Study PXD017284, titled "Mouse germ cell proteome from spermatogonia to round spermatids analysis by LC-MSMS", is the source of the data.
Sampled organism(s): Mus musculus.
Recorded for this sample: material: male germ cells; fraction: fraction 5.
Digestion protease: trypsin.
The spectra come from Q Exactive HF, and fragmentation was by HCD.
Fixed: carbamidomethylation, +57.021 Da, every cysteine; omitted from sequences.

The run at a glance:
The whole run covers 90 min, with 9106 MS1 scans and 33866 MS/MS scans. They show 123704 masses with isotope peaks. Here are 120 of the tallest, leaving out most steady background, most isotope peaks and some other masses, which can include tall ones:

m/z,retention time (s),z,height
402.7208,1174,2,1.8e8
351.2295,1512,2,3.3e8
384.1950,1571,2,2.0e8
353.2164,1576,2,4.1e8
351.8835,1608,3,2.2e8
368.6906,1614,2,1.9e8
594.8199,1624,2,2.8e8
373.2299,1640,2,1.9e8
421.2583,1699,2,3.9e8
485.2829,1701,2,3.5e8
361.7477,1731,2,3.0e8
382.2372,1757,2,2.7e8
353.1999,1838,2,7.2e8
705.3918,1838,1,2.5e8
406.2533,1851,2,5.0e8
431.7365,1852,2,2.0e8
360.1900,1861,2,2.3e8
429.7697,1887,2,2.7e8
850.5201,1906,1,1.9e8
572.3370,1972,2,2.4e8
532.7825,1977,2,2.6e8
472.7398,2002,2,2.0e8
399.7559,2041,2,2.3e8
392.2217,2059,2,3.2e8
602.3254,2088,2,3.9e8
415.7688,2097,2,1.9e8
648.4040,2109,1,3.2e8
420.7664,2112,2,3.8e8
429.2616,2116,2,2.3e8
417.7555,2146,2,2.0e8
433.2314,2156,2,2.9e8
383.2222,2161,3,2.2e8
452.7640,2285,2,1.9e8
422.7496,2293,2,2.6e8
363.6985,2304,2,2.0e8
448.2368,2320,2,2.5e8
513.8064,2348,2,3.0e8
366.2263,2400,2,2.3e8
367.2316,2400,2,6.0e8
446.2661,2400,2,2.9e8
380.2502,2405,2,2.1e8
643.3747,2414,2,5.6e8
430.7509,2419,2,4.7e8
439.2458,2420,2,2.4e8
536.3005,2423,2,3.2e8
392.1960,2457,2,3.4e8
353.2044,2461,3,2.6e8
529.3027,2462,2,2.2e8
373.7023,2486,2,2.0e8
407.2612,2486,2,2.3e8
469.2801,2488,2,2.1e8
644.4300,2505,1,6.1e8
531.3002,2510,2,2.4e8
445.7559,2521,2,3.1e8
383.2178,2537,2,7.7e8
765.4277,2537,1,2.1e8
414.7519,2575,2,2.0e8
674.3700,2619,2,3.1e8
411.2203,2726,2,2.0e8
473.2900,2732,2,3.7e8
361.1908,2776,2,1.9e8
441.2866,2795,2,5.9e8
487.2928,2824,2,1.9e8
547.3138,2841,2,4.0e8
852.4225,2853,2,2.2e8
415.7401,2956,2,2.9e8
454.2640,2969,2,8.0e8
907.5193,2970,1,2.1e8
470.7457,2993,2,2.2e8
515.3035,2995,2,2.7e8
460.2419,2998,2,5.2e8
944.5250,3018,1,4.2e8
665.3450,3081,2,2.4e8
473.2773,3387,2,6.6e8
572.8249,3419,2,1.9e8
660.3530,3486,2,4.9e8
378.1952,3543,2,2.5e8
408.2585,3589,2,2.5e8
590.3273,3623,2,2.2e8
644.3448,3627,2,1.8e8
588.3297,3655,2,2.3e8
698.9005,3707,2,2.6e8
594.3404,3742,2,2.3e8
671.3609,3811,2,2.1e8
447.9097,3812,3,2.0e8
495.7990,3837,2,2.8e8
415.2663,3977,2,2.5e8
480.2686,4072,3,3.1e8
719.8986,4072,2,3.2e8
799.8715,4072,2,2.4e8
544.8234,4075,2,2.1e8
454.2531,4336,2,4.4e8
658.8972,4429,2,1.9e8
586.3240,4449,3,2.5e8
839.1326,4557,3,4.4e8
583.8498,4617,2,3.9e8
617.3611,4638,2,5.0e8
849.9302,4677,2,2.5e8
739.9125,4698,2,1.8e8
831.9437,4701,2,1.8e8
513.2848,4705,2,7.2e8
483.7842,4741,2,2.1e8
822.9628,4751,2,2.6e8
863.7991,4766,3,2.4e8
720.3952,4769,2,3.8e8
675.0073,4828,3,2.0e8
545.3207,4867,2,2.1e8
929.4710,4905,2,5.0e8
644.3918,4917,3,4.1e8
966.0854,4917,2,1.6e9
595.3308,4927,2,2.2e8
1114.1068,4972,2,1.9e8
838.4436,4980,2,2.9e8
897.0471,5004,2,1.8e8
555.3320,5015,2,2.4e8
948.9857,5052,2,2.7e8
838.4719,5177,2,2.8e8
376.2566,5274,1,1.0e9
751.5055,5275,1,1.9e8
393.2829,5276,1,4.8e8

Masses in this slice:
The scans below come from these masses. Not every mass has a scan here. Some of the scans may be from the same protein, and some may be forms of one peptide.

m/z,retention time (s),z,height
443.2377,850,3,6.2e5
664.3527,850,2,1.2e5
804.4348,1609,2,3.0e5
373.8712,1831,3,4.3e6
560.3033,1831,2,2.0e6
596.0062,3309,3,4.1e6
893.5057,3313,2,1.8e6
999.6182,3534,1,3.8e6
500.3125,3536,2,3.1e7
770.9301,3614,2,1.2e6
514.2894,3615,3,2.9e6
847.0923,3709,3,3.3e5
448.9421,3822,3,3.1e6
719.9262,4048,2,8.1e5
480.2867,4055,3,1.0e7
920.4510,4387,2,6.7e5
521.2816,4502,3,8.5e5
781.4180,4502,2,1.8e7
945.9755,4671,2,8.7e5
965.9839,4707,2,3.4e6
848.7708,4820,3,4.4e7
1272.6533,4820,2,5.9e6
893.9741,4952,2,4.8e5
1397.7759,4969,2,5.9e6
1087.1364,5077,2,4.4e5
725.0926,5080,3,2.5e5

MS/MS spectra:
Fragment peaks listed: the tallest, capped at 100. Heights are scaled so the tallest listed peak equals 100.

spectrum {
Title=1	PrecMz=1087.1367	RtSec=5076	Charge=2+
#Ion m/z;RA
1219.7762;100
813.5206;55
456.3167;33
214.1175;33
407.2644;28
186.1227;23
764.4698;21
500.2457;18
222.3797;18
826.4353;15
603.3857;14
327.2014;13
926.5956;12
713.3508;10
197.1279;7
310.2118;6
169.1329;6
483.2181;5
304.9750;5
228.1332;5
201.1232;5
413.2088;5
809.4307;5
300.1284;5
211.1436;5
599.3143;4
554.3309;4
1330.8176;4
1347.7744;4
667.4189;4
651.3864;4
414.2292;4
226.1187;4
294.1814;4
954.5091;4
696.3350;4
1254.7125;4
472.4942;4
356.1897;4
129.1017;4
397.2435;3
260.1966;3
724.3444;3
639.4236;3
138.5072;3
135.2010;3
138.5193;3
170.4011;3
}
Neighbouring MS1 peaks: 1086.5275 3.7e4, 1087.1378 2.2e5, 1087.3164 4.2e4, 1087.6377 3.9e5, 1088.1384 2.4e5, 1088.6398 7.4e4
Assignment: NVLSGQNLQPPVIPLFPVIK 0.99
From: Rap guanine nucleotide exchange factor 2 (Rapgef2, Q8CHG7)
Peaks accounted for:
129.10: y1-H2O
169.13: int(PV-CO)
186.12: a2
197.13: int(PV)
201.12: int(LS)
211.14: int(IP)
214.12: b2
226.12: int(QP)
228.13: int(NL)
260.20: y2
294.18: int(PPV)
300.13: int(GQN)
310.21: int(PVI)
327.20: b3
356.19: int(QNL)
407.26: int(PPVI)
414.23: b4
456.32: y4
554.33: int(PLFPV)
599.31: b6
603.39: y5
667.42: int(PVIPLF)
696.34: b7-NH3
713.35: b7
813.52: y7
826.44: b8
926.60: y8
954.51: b9
1219.78: y11
1330.82: y12-NH3

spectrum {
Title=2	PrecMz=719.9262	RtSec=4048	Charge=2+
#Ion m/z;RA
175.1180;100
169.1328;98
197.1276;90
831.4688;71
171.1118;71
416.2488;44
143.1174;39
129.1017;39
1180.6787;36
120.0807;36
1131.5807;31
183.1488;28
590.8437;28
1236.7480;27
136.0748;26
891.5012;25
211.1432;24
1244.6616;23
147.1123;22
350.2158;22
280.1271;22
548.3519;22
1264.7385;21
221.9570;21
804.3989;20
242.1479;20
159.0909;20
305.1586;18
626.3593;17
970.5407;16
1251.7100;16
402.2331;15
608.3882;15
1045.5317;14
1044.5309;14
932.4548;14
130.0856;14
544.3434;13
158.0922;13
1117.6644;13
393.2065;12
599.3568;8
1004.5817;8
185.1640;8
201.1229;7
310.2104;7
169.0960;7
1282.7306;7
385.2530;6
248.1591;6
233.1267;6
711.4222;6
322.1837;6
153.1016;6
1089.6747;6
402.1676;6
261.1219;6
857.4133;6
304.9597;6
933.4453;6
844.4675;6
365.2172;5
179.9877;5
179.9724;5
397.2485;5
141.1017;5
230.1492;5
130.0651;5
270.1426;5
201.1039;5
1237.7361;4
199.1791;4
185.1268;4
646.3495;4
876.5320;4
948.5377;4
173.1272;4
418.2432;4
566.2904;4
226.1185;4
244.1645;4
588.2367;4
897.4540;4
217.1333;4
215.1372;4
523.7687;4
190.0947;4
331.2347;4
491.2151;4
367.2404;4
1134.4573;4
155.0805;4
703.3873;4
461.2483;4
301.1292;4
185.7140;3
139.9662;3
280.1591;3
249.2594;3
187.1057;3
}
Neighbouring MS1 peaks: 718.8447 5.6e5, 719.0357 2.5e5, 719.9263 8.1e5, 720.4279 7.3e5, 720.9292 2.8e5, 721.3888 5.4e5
Assignment: AVAPLRPGELLFR 0.99
From: Histone-lysine N-methyltransferase SMYD3 (Smyd3, Q9CWR2)
Peaks accounted for:
120.08: imm F
141.10: int(AP-CO)
143.12: a2
153.10: b2-H2O
155.08: int(PG)
158.09: y1-NH3
169.10: int(AP)
171.11: b2
175.12: y1
183.15: int(PL-CO)
211.14: int(PL)
242.15: b3
305.16: y2-NH3
322.18: y2
367.24: int(PLR)
418.24: y3-NH3
548.35: y4
590.84: y10-NH3^2+
599.36: y10^2+
608.39: b6
626.36: y11-NH3^2+
711.42: prec-NH3^2+
831.47: y7
891.50: b9
970.54: y8-NH3
1004.58: b10
1089.67: a11
1117.66: b11
1180.68: y10-NH3
1236.75: a12
1251.71: y11-NH3
1264.74: b12

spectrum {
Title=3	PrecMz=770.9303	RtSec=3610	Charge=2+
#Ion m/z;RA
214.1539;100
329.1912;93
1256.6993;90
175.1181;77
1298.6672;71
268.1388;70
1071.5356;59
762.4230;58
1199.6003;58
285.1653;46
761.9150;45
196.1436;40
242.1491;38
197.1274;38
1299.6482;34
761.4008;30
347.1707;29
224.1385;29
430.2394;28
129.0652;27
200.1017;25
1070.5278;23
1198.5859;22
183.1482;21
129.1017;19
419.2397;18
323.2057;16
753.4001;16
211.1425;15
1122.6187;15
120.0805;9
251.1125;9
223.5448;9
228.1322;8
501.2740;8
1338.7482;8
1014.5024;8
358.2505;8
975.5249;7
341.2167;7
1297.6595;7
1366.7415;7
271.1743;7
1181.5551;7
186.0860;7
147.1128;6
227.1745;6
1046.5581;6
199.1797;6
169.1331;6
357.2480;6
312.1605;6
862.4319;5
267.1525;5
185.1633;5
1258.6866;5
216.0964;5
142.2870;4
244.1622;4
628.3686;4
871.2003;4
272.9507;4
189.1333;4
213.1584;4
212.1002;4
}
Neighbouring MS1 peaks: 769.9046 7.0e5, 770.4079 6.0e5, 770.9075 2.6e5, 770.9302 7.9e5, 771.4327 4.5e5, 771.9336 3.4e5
Assignment: QRPLALNTVEMLR 0.99
From: DNA topoisomerase 3-beta-1 (Top3b, Q9Z321)
Peaks accounted for:
175.12: y1
267.15: b2-H2O
268.14: b2-NH3
271.17: y2-NH3
285.17: b2
419.24: y3
761.92: prec-H2O^2+
762.42: prec-NH3^2+
862.43: y7
975.52: y8
1046.56: y9
1122.62: b10
1256.70: y11
1338.75: a12
1366.74: b12

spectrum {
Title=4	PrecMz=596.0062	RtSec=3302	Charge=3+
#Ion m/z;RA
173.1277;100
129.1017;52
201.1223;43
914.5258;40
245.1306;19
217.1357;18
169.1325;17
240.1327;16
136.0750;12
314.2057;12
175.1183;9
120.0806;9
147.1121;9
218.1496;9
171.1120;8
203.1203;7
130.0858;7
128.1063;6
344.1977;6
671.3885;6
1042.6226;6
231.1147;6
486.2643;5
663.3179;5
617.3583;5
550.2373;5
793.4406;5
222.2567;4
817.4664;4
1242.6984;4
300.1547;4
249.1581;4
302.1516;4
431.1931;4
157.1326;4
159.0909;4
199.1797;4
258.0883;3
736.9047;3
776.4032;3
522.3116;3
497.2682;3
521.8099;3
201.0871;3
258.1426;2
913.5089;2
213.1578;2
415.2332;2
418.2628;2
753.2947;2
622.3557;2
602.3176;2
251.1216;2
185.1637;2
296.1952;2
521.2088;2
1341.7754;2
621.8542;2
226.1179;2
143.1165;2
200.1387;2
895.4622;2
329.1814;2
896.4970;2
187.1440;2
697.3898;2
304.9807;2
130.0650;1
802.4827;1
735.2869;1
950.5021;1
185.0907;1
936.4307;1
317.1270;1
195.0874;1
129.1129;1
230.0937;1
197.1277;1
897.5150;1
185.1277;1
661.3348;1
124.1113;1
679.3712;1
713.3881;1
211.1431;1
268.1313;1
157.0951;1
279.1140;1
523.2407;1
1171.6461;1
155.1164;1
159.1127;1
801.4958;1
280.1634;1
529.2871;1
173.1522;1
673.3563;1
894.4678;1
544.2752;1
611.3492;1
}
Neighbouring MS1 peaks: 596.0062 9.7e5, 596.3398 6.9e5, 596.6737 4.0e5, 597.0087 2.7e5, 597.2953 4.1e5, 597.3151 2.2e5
Assignment: TVLMVAEKPSLAQSIAK 0.99
From: DNA topoisomerase 3-beta-1 (Top3b, Q9Z321)
Peaks accounted for:
129.10: y1-H2O
130.09: y1-NH3
143.12: int(VA-CO)
147.11: y1
157.10: int(PS-CO)
157.13: int(LA-CO)
171.11: int(VA)
173.13: a2
185.09: int(PS)
185.13: int(LA)
185.16: int(VL-CO)
200.14: y2-H2O
201.09: int(AE)
201.12: b2
203.12: int(MV-CO)
213.16: int(VL)
217.14: int(LM-CO)
218.15: y2
231.11: int(MV)
240.13: int(EK-H2O)
245.13: int(LM)
258.14: int(EK)
296.20: b3-H2O
300.15: int(VAE)
302.15: int(MVA)
314.21: b3
329.18: int(AEK)
344.20: int(VLM)
415.23: int(LMVA)
418.26: y4
431.19: int(MVAE)
497.27: int(PSLAQ)
521.81: y10^2+
522.31: y10^2+ 13C
529.29: y5-NH3
617.36: y6
621.85: y12^2+
622.36: y12^2+ 13C
671.39: y13^2+
736.90: y14^2+
793.44: y15^2+
817.47: y8
914.53: y9
1042.62: y10
1171.65: y11
1242.70: y12
1341.78: y13

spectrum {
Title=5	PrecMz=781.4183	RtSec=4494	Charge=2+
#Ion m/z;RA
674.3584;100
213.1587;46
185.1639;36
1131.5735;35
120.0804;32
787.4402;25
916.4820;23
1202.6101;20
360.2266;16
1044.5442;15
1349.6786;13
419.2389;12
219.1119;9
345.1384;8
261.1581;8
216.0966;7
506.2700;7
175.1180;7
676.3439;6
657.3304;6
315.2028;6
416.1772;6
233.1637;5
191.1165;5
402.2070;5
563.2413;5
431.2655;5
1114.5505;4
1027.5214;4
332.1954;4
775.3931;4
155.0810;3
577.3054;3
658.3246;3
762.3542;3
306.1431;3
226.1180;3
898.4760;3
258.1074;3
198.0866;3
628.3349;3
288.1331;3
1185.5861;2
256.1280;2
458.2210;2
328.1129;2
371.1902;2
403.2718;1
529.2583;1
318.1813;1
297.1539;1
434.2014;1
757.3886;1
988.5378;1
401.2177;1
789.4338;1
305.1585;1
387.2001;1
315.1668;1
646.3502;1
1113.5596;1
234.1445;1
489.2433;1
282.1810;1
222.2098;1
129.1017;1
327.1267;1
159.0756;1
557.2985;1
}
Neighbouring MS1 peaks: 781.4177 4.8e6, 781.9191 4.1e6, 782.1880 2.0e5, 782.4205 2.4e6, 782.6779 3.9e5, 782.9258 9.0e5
Assignment: VLFASQEIPASPFR 0.99
From: Filamin-B (Flnb, Q80X90)
Peaks accounted for:
120.08: imm F
159.08: int(AS)
175.12: y1
185.16: a2
191.12: int(FA-CO)
198.09: int(SQ-H2O)
213.16: b2
216.10: int(SQ)
219.11: int(FA)
233.16: int(LF-CO)
256.13: int(PAS)
258.11: int(QE)
261.16: int(LF)
282.18: int(IPA)
288.13: int(FAS-H2O)
305.16: y2-NH3
306.14: int(FAS)
327.13: int(SQE-H2O)
332.20: int(LFA)
345.14: int(SQE)
360.23: b3
371.19: int(QEI)
402.21: y3-NH3
416.18: int(ASQE)
419.24: y3
431.27: b4
434.20: int(FASQ)
458.22: int(SQEI)
489.24: y4-NH3
506.27: y4
577.31: y5
646.35: b6
657.33: y6-NH3
674.36: y6
757.39: b7-H2O
775.39: b7
787.44: y7
898.48: y8-H2O
916.48: y8
1027.52: y9-NH3
1044.54: y9
1113.56: y10-H2O
1114.55: y10-NH3
1131.57: y10
1185.59: y11-NH3
1202.61: y11
1349.68: y12

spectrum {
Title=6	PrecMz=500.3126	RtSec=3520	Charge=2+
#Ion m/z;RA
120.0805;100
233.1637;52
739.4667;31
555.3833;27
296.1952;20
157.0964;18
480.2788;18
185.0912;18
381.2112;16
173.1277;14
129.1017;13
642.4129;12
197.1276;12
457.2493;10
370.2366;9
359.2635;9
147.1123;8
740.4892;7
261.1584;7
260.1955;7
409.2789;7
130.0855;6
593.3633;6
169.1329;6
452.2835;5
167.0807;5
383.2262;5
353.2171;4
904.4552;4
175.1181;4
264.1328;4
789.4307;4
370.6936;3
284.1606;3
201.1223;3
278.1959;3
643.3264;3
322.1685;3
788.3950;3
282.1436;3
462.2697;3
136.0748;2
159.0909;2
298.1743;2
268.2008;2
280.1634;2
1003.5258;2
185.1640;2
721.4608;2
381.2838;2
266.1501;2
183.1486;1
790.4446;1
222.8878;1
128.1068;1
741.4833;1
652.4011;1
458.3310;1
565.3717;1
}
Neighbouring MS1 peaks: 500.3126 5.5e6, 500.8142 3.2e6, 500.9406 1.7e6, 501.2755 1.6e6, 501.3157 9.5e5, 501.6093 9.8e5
Assignment: FLPSPVVIK 0.99
From: Cullin-3 (Cul3, Q9JLV5)
Peaks accounted for:
120.08: imm F
129.10: y1-H2O
130.09: y1-NH3
147.11: y1
157.10: int(PS-CO)
167.08: int(PS-H2O)
169.13: int(PV-CO)
185.09: int(PS)
197.13: int(PV)
233.16: a2
260.20: y2
261.16: b2
264.13: int(PSP-H2O)
266.15: int(SPV-H2O)
278.20: y5^2+
282.14: int(PSP)
284.16: int(SPV)
296.20: int(PVV)
359.26: y3
370.24: y7^2+
381.21: int(PSPV)
383.23: int(SPVV)
409.28: int(PVVI)
458.33: y4
480.28: int(PSPVV)
555.38: y5
593.36: int(PSPVVI)
642.41: y6
721.46: y7-H2O
739.47: y7
Looks chimeric with: SIPSLVDGFKPGQR, charge 3, m/z 500.94; its peaks: y1 175.12, b2 201.12, b3 298.17, y4 457.25, y7 789.43, y8 904.46, y9 1003.53

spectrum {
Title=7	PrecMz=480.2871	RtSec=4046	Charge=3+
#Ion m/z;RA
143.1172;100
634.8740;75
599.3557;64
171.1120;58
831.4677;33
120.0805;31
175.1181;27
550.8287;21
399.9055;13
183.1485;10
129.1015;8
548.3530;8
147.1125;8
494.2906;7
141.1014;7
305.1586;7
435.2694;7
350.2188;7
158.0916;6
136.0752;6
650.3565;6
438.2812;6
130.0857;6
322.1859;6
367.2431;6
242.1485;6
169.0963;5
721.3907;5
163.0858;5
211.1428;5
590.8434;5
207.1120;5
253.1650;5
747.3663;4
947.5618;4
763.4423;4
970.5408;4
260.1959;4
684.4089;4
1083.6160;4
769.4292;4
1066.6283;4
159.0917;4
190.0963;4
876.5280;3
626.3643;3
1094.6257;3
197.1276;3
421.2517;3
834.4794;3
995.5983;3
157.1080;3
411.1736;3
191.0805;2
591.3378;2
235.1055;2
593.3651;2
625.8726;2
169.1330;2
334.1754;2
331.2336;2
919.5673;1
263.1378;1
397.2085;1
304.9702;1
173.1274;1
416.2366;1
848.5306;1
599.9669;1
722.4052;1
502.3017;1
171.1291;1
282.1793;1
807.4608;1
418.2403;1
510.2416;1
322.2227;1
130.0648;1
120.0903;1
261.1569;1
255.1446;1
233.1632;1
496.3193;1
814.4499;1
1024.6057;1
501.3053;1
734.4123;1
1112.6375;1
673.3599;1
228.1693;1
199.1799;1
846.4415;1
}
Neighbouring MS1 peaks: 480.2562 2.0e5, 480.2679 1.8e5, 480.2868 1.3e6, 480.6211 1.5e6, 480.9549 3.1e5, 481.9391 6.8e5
The same neutral mass as scan 2, at another charge and at about the same time. Recurring here: that scan's b2, b3, y1, y2, y4, y7 and y10^2+.
Assignment: AVAPLRPGELLFR 0.99
From: Histone-lysine N-methyltransferase SMYD3 (Smyd3, Q9CWR2)
Peaks accounted for:
120.08: imm F
141.10: int(AP-CO)
143.12: a2
157.11: y1-H2O
158.09: y1-NH3
169.10: int(AP)
171.11: b2
175.12: y1
183.15: int(PL-CO)
211.14: int(PL)
233.16: int(LF-CO)
242.15: b3
261.16: int(LF)
282.18: int(APL)
305.16: y2-NH3
322.19: y2
367.24: int(PLR)
397.21: int(PGEL)
399.91: y10^3+
416.24: y7^2+
418.24: y3-NH3
435.27: y3
438.28: int(APLR)
494.29: y8^2+
548.35: y4
550.83: y9^2+
590.84: y10-NH3^2+
599.36: y10^2+
625.87: y11-H2O^2+
626.36: y11-NH3^2+
634.87: y11^2+
650.36: int(PLRPGE)
684.41: y12^2+
734.41: y6
831.47: y7
970.54: y8-NH3
1083.62: y9-NH3

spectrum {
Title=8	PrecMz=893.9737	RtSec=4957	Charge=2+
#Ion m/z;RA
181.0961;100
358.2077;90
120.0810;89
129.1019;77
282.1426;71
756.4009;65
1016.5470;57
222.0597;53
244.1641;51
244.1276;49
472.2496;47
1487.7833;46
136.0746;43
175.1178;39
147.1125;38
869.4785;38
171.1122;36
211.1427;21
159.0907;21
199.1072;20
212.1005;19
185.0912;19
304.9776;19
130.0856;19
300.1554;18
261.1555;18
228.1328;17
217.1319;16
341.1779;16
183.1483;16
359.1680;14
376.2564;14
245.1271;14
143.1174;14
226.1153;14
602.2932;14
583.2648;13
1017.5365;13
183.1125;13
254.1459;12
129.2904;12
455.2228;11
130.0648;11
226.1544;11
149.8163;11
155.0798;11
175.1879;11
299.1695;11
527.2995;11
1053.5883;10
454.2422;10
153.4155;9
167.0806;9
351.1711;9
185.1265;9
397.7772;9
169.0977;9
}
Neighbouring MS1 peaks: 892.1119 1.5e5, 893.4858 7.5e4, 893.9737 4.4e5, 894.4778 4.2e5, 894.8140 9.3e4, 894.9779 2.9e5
Assignment: PTTPFNLFIGNLNPNK 0.99
From: Nucleolin (Ncl, P09405)
Peaks accounted for:
120.08: imm F
129.10: y1-H2O
130.09: y1-NH3
147.11: y1
171.11: a2
181.10: b2-H2O
199.11: b2
212.10: int(NP)
217.13: int(PF-CO)
228.13: int(NL)
244.13: y2-NH3
245.13: int(PF)
261.16: y2
282.14: b3-H2O
300.16: b3
341.18: y3-NH3
358.21: y3
359.17: int(PFN)
454.24: y4-H2O
455.22: y4-NH3
472.25: y4
756.40: y7
869.48: y8
1016.55: y9
1487.78: y13

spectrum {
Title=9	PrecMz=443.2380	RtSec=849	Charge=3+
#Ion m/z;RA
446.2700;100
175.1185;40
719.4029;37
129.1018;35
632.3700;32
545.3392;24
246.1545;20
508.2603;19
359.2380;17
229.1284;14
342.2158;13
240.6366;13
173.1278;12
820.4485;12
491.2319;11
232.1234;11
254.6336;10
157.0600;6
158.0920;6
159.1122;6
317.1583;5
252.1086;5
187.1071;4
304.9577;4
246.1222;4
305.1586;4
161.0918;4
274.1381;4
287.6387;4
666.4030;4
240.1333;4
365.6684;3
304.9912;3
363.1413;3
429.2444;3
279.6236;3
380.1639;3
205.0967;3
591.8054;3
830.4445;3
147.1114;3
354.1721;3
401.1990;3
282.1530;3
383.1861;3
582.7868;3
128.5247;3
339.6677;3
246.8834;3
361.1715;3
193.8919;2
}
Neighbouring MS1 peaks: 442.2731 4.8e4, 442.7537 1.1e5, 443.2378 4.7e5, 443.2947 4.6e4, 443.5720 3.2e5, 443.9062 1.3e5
Assignment: KQNHTSSVSIAR 0.99
From: Echinoderm microtubule-associated protein-like 4 (Eml4, Q3UMY5)
Peaks accounted for:
158.09: y1-NH3
159.11: int(SV-CO)
175.12: y1
187.11: int(SV)
229.13: y2-NH3
240.13: b2-NH3
246.12: b4-NH3^2+
246.15: y2
252.11: int(NH)
254.63: b4^2+
274.14: int(SSV)
305.16: b5^2+
339.67: b6-H2O^2+
342.22: y3-NH3
354.17: b3-NH3
359.24: y3
361.17: int(SSVS)
380.16: int(QNH)
383.19: b7-H2O^2+
429.24: y4-NH3
446.27: y4
491.23: b4-NH3
508.26: b4
545.34: y5
632.37: y6
719.40: y7
820.45: y8

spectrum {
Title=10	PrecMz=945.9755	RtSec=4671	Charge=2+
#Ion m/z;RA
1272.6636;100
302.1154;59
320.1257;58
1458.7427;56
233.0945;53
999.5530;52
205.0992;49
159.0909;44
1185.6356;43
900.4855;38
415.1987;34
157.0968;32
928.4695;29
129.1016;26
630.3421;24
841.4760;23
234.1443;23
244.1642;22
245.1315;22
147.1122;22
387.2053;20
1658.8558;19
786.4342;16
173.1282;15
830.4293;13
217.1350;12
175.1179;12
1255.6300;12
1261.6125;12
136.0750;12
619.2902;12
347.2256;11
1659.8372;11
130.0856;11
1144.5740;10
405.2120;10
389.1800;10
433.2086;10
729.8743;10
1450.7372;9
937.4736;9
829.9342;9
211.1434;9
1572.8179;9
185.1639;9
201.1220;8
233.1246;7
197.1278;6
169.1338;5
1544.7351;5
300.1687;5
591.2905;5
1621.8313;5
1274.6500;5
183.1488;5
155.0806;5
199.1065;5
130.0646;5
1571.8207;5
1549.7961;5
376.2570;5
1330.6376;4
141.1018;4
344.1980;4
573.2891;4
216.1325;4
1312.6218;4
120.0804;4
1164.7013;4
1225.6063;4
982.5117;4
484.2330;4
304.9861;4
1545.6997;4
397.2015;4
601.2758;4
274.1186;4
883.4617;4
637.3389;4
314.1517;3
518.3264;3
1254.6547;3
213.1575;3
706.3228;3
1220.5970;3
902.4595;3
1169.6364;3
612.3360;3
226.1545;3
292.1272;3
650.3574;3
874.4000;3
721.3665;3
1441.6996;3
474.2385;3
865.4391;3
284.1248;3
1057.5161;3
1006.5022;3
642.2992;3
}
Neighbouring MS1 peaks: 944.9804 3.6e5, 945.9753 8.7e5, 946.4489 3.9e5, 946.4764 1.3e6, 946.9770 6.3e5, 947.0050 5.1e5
Assignment: TMSLWSWVNRPGELSK 0.99
From: Myotubularin-related protein 9 (Mtmr9, Q9Z2D0)
Peaks accounted for:
129.10: y1-H2O
130.09: y1-NH3
147.11: y1
155.08: int(PG)
159.09: imm W
173.13: int(SL-CO)
201.12: int(SL)
205.10: a2
216.13: y2-H2O
233.09: b2
234.14: y2
274.12: int(WS)
284.12: int(PGE)
292.13: a3
300.17: int(LW)
302.12: b3-H2O
320.13: b3
347.23: y3
405.21: a4
415.20: b4-H2O
433.21: b4
591.29: a5
601.28: b5-H2O
612.34: y6-H2O
619.29: b5
630.34: y6
706.32: b6
721.37: y12-NH3^2+
729.87: y12^2+
786.43: y7
829.93: y14^2+
830.43: y14^2+ 13C
883.46: y8-NH3
900.49: y8
937.47: prec-NH3^2+
999.55: y9
1185.64: y10
1254.65: y11-H2O
1255.63: y11-NH3
1261.61: b10
1272.66: y11
1441.70: y12-NH3
1458.74: y12
1544.74: b13
1571.82: y13
1572.82: y13 13C
1658.86: y14

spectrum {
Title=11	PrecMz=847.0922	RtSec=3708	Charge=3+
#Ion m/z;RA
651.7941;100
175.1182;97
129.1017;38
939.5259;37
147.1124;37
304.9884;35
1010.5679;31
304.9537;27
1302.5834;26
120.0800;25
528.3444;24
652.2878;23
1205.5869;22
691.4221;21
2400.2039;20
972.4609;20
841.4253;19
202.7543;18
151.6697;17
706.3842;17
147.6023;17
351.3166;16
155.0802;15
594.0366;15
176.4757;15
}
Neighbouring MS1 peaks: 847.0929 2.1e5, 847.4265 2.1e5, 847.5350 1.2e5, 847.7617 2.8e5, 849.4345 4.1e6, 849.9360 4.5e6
Assignment: (pyro)-QLTLQHHMGSADLNATFYGPVKK 0.90
From: Cullin-3 (Cul3, Q9JLV5)
Peaks accounted for:
120.08: imm F
129.10: y1-H2O
147.11: y1
155.08: int(GP)
528.34: y5
651.79: b12^2+
691.42: y6
841.43: b7
939.53: y8
972.46: b8
1010.57: y9
1302.58: b12

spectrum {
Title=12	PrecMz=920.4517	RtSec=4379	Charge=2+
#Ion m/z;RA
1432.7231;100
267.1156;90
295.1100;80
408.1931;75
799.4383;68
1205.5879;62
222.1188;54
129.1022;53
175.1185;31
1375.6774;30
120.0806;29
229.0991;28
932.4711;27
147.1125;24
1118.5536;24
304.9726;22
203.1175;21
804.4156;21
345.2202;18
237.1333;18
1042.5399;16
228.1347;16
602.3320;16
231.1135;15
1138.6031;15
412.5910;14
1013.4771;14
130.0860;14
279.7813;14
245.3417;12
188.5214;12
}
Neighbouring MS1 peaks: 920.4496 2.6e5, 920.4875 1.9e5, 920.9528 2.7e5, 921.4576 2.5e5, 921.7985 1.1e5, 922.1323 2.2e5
Assignment: M(ox)FIGGLSWQTTQEGLR 0.99
From: RNA-binding protein Musashi homolog 1 (Msi1, Q61474)
Peaks accounted for:
120.08: imm F
175.12: y1
228.13: int(IGG)
231.11: b2-CH4SO
267.12: a2
295.11: b2
345.22: y3
408.19: b3
602.33: y5
804.42: y7
932.47: y8
1118.55: y9
1205.59: y10
1375.68: y12
1432.72: y13

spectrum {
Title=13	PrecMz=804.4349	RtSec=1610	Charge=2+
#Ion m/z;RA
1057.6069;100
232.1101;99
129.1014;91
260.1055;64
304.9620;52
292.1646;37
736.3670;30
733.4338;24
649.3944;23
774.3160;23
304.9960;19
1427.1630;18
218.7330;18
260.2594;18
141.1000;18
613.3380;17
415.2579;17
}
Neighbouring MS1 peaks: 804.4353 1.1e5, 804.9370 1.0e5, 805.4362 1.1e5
Assignment: CVYKPVQPGPHVVK 0.60; another sequence or form 0.40
From: Filamin-B (Flnb, Q80X90), if the peptide is right
Peaks accounted for:
129.10: y1-H2O
232.11: a2
260.11: b2
292.16: int(YK)
733.43: y7
1057.61: y10

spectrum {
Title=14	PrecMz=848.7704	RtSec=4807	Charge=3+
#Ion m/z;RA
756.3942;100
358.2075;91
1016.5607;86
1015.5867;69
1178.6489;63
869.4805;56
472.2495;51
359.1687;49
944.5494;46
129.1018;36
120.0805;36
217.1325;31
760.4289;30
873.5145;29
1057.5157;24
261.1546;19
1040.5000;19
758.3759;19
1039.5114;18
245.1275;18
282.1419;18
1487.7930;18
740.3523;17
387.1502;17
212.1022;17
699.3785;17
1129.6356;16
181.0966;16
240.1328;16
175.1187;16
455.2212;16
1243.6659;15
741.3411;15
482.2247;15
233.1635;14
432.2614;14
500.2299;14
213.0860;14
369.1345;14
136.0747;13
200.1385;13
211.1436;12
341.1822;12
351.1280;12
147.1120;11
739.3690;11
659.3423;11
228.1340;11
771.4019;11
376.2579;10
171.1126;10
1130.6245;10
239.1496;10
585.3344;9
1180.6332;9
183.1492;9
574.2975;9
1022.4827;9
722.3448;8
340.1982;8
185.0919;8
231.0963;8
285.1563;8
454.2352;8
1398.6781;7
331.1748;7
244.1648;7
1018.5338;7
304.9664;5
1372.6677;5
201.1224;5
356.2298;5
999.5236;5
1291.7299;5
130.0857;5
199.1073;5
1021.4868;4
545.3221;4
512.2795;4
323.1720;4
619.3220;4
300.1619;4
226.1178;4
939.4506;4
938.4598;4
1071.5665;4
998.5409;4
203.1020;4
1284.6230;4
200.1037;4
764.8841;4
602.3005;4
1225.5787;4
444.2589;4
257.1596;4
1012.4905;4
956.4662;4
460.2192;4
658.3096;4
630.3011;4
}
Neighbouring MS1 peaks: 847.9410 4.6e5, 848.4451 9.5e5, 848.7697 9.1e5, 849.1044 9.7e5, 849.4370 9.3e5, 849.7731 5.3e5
Compared with scan 8, the neutral mass is about 757.36 Da heavier. Shared peaks include scan 8's y1, y2, y3, y4, y7, y8, y9 and y13. Shifted by that mass: scan 8's b2 to 956.47 (b9 here), b3 to 1057.52 (b10 here).
Assignment: QKVEGSEPTTPFNLFIGNLNPNK 0.99
From: Nucleolin (Ncl, P09405)
Peaks accounted for:
120.08: b2-H2O^2+
129.10: y1-H2O
130.09: y1-NH3
147.11: y1
171.11: int(IG)
181.10: int(PT-H2O)
185.09: int(TT-H2O)
199.11: int(PT)
200.14: int(NL-CO)
203.10: int(TT)
212.10: int(NP)
217.13: int(PF-CO)
228.13: int(NL)
239.15: b2-H2O
240.13: b2-NH3
245.13: int(PF)
257.16: b2
261.15: y2
285.16: int(IGN)
340.20: y3-H2O
341.18: y3-NH3
356.23: b3
358.21: y3
359.17: int(PFN)
455.22: y4-NH3
460.22: int(TPFN)
472.25: y4
585.33: y5
619.32: int(PFNLF)
699.38: y6
739.37: y7-NH3
740.35: b7-H2O
741.34: b7-NH3
756.39: y7
758.38: b7
764.88: b14^2+
869.48: y8
938.46: b9-H2O
939.45: b9-NH3
956.47: b9
999.52: y9-NH3
1016.56: y9
1039.51: b10-H2O
1040.50: b10-NH3
1057.52: b10
1129.64: y10
1243.67: y11
1284.62: b12-NH3
1487.79: y13

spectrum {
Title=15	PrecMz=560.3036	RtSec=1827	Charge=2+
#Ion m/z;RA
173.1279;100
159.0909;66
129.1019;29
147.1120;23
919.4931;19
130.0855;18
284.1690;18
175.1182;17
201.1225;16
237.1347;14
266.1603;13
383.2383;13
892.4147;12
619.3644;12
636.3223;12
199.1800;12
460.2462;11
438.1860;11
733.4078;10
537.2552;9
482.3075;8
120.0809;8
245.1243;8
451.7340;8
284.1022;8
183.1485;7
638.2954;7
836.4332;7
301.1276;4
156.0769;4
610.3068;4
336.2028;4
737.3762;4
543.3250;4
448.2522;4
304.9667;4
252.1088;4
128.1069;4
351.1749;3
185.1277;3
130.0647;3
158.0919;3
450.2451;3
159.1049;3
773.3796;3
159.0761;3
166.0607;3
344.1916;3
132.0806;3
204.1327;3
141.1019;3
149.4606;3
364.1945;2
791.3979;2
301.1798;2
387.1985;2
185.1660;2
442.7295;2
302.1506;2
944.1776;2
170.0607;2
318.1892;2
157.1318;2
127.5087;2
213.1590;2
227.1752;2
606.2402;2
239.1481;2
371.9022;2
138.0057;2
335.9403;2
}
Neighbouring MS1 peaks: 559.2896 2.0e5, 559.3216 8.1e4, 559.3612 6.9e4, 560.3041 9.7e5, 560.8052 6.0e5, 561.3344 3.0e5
Assignment: SIWNHVVHK 0.99
From: Acyl-CoA 6-desaturase (Fads2, Q9Z0R9)
Peaks accounted for:
129.10: y1-H2O
130.09: y1-NH3
147.11: y1
159.09: imm W
173.13: a2
201.12: b2
237.13: int(HV)
252.11: int(NH)
266.16: y2-H2O
284.17: y2
301.13: int(WN)
336.20: int(HVV)
351.17: int(NHV)
383.24: y3
387.20: b3
438.19: int(WNH)
450.25: int(NHVV)
451.73: y7-NH3^2+
460.25: y7^2+
482.31: y4
537.26: int(WNHV)
610.31: a5
619.36: y5
638.30: b5
733.41: y6
737.38: b6
836.43: b7
919.49: y7

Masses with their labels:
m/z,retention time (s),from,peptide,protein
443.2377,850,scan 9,KQNHTSSVSIAR,Eml4
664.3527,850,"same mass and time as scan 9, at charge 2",KQNHTSSVSIAR,Eml4
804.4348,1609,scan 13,CVYKPVQPGPHVVK (uncertain),"Flnb, if the peptide is right"
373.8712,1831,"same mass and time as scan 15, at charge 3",SIWNHVVHK,Fads2
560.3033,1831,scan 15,SIWNHVVHK,Fads2
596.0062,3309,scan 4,TVLMVAEKPSLAQSIAK,Top3b
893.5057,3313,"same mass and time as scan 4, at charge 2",TVLMVAEKPSLAQSIAK,Top3b
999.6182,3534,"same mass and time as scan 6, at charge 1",FLPSPVVIK,Cul3
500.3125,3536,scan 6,FLPSPVVIK,Cul3
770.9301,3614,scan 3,QRPLALNTVEMLR,Top3b
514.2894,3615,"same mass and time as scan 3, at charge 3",QRPLALNTVEMLR,Top3b
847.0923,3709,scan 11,(pyro)-QLTLQHHMGSADLNATFYGPVKK,Cul3
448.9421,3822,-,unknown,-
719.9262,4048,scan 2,AVAPLRPGELLFR,Smyd3
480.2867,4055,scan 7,AVAPLRPGELLFR,Smyd3
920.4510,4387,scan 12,M(ox)FIGGLSWQTTQEGLR,Msi1
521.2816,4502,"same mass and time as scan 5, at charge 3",VLFASQEIPASPFR,Flnb
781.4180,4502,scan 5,VLFASQEIPASPFR,Flnb
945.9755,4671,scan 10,TMSLWSWVNRPGELSK,Mtmr9
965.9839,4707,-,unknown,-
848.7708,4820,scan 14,QKVEGSEPTTPFNLFIGNLNPNK,Ncl
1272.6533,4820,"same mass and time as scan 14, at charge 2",QKVEGSEPTTPFNLFIGNLNPNK,Ncl
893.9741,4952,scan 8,PTTPFNLFIGNLNPNK,Ncl
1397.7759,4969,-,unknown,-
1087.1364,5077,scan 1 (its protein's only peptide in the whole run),NVLSGQNLQPPVIPLFPVIK,Rapgef2 (rests on one peptide)
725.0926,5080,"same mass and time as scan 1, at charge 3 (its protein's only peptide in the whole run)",NVLSGQNLQPPVIPLFPVIK,Rapgef2 (rests on one peptide)

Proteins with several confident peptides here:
- Scans 3 and 4: 2 peptides of DNA topoisomerase 3-beta-1 (Top3b, Q9Z321). These scans cover residues 3-19 and 296-308 of its 862 residues.
- Scans 6 and 11: 2 peptides of Cullin-3 (Cul3, Q9JLV5). These scans cover residues 547-569 and 734-742 of its 768 residues.
- Scans 8 and 14: 2 peptides of Nucleolin (Ncl, P09405). These scans cover residues 298-320 of its 707 residues.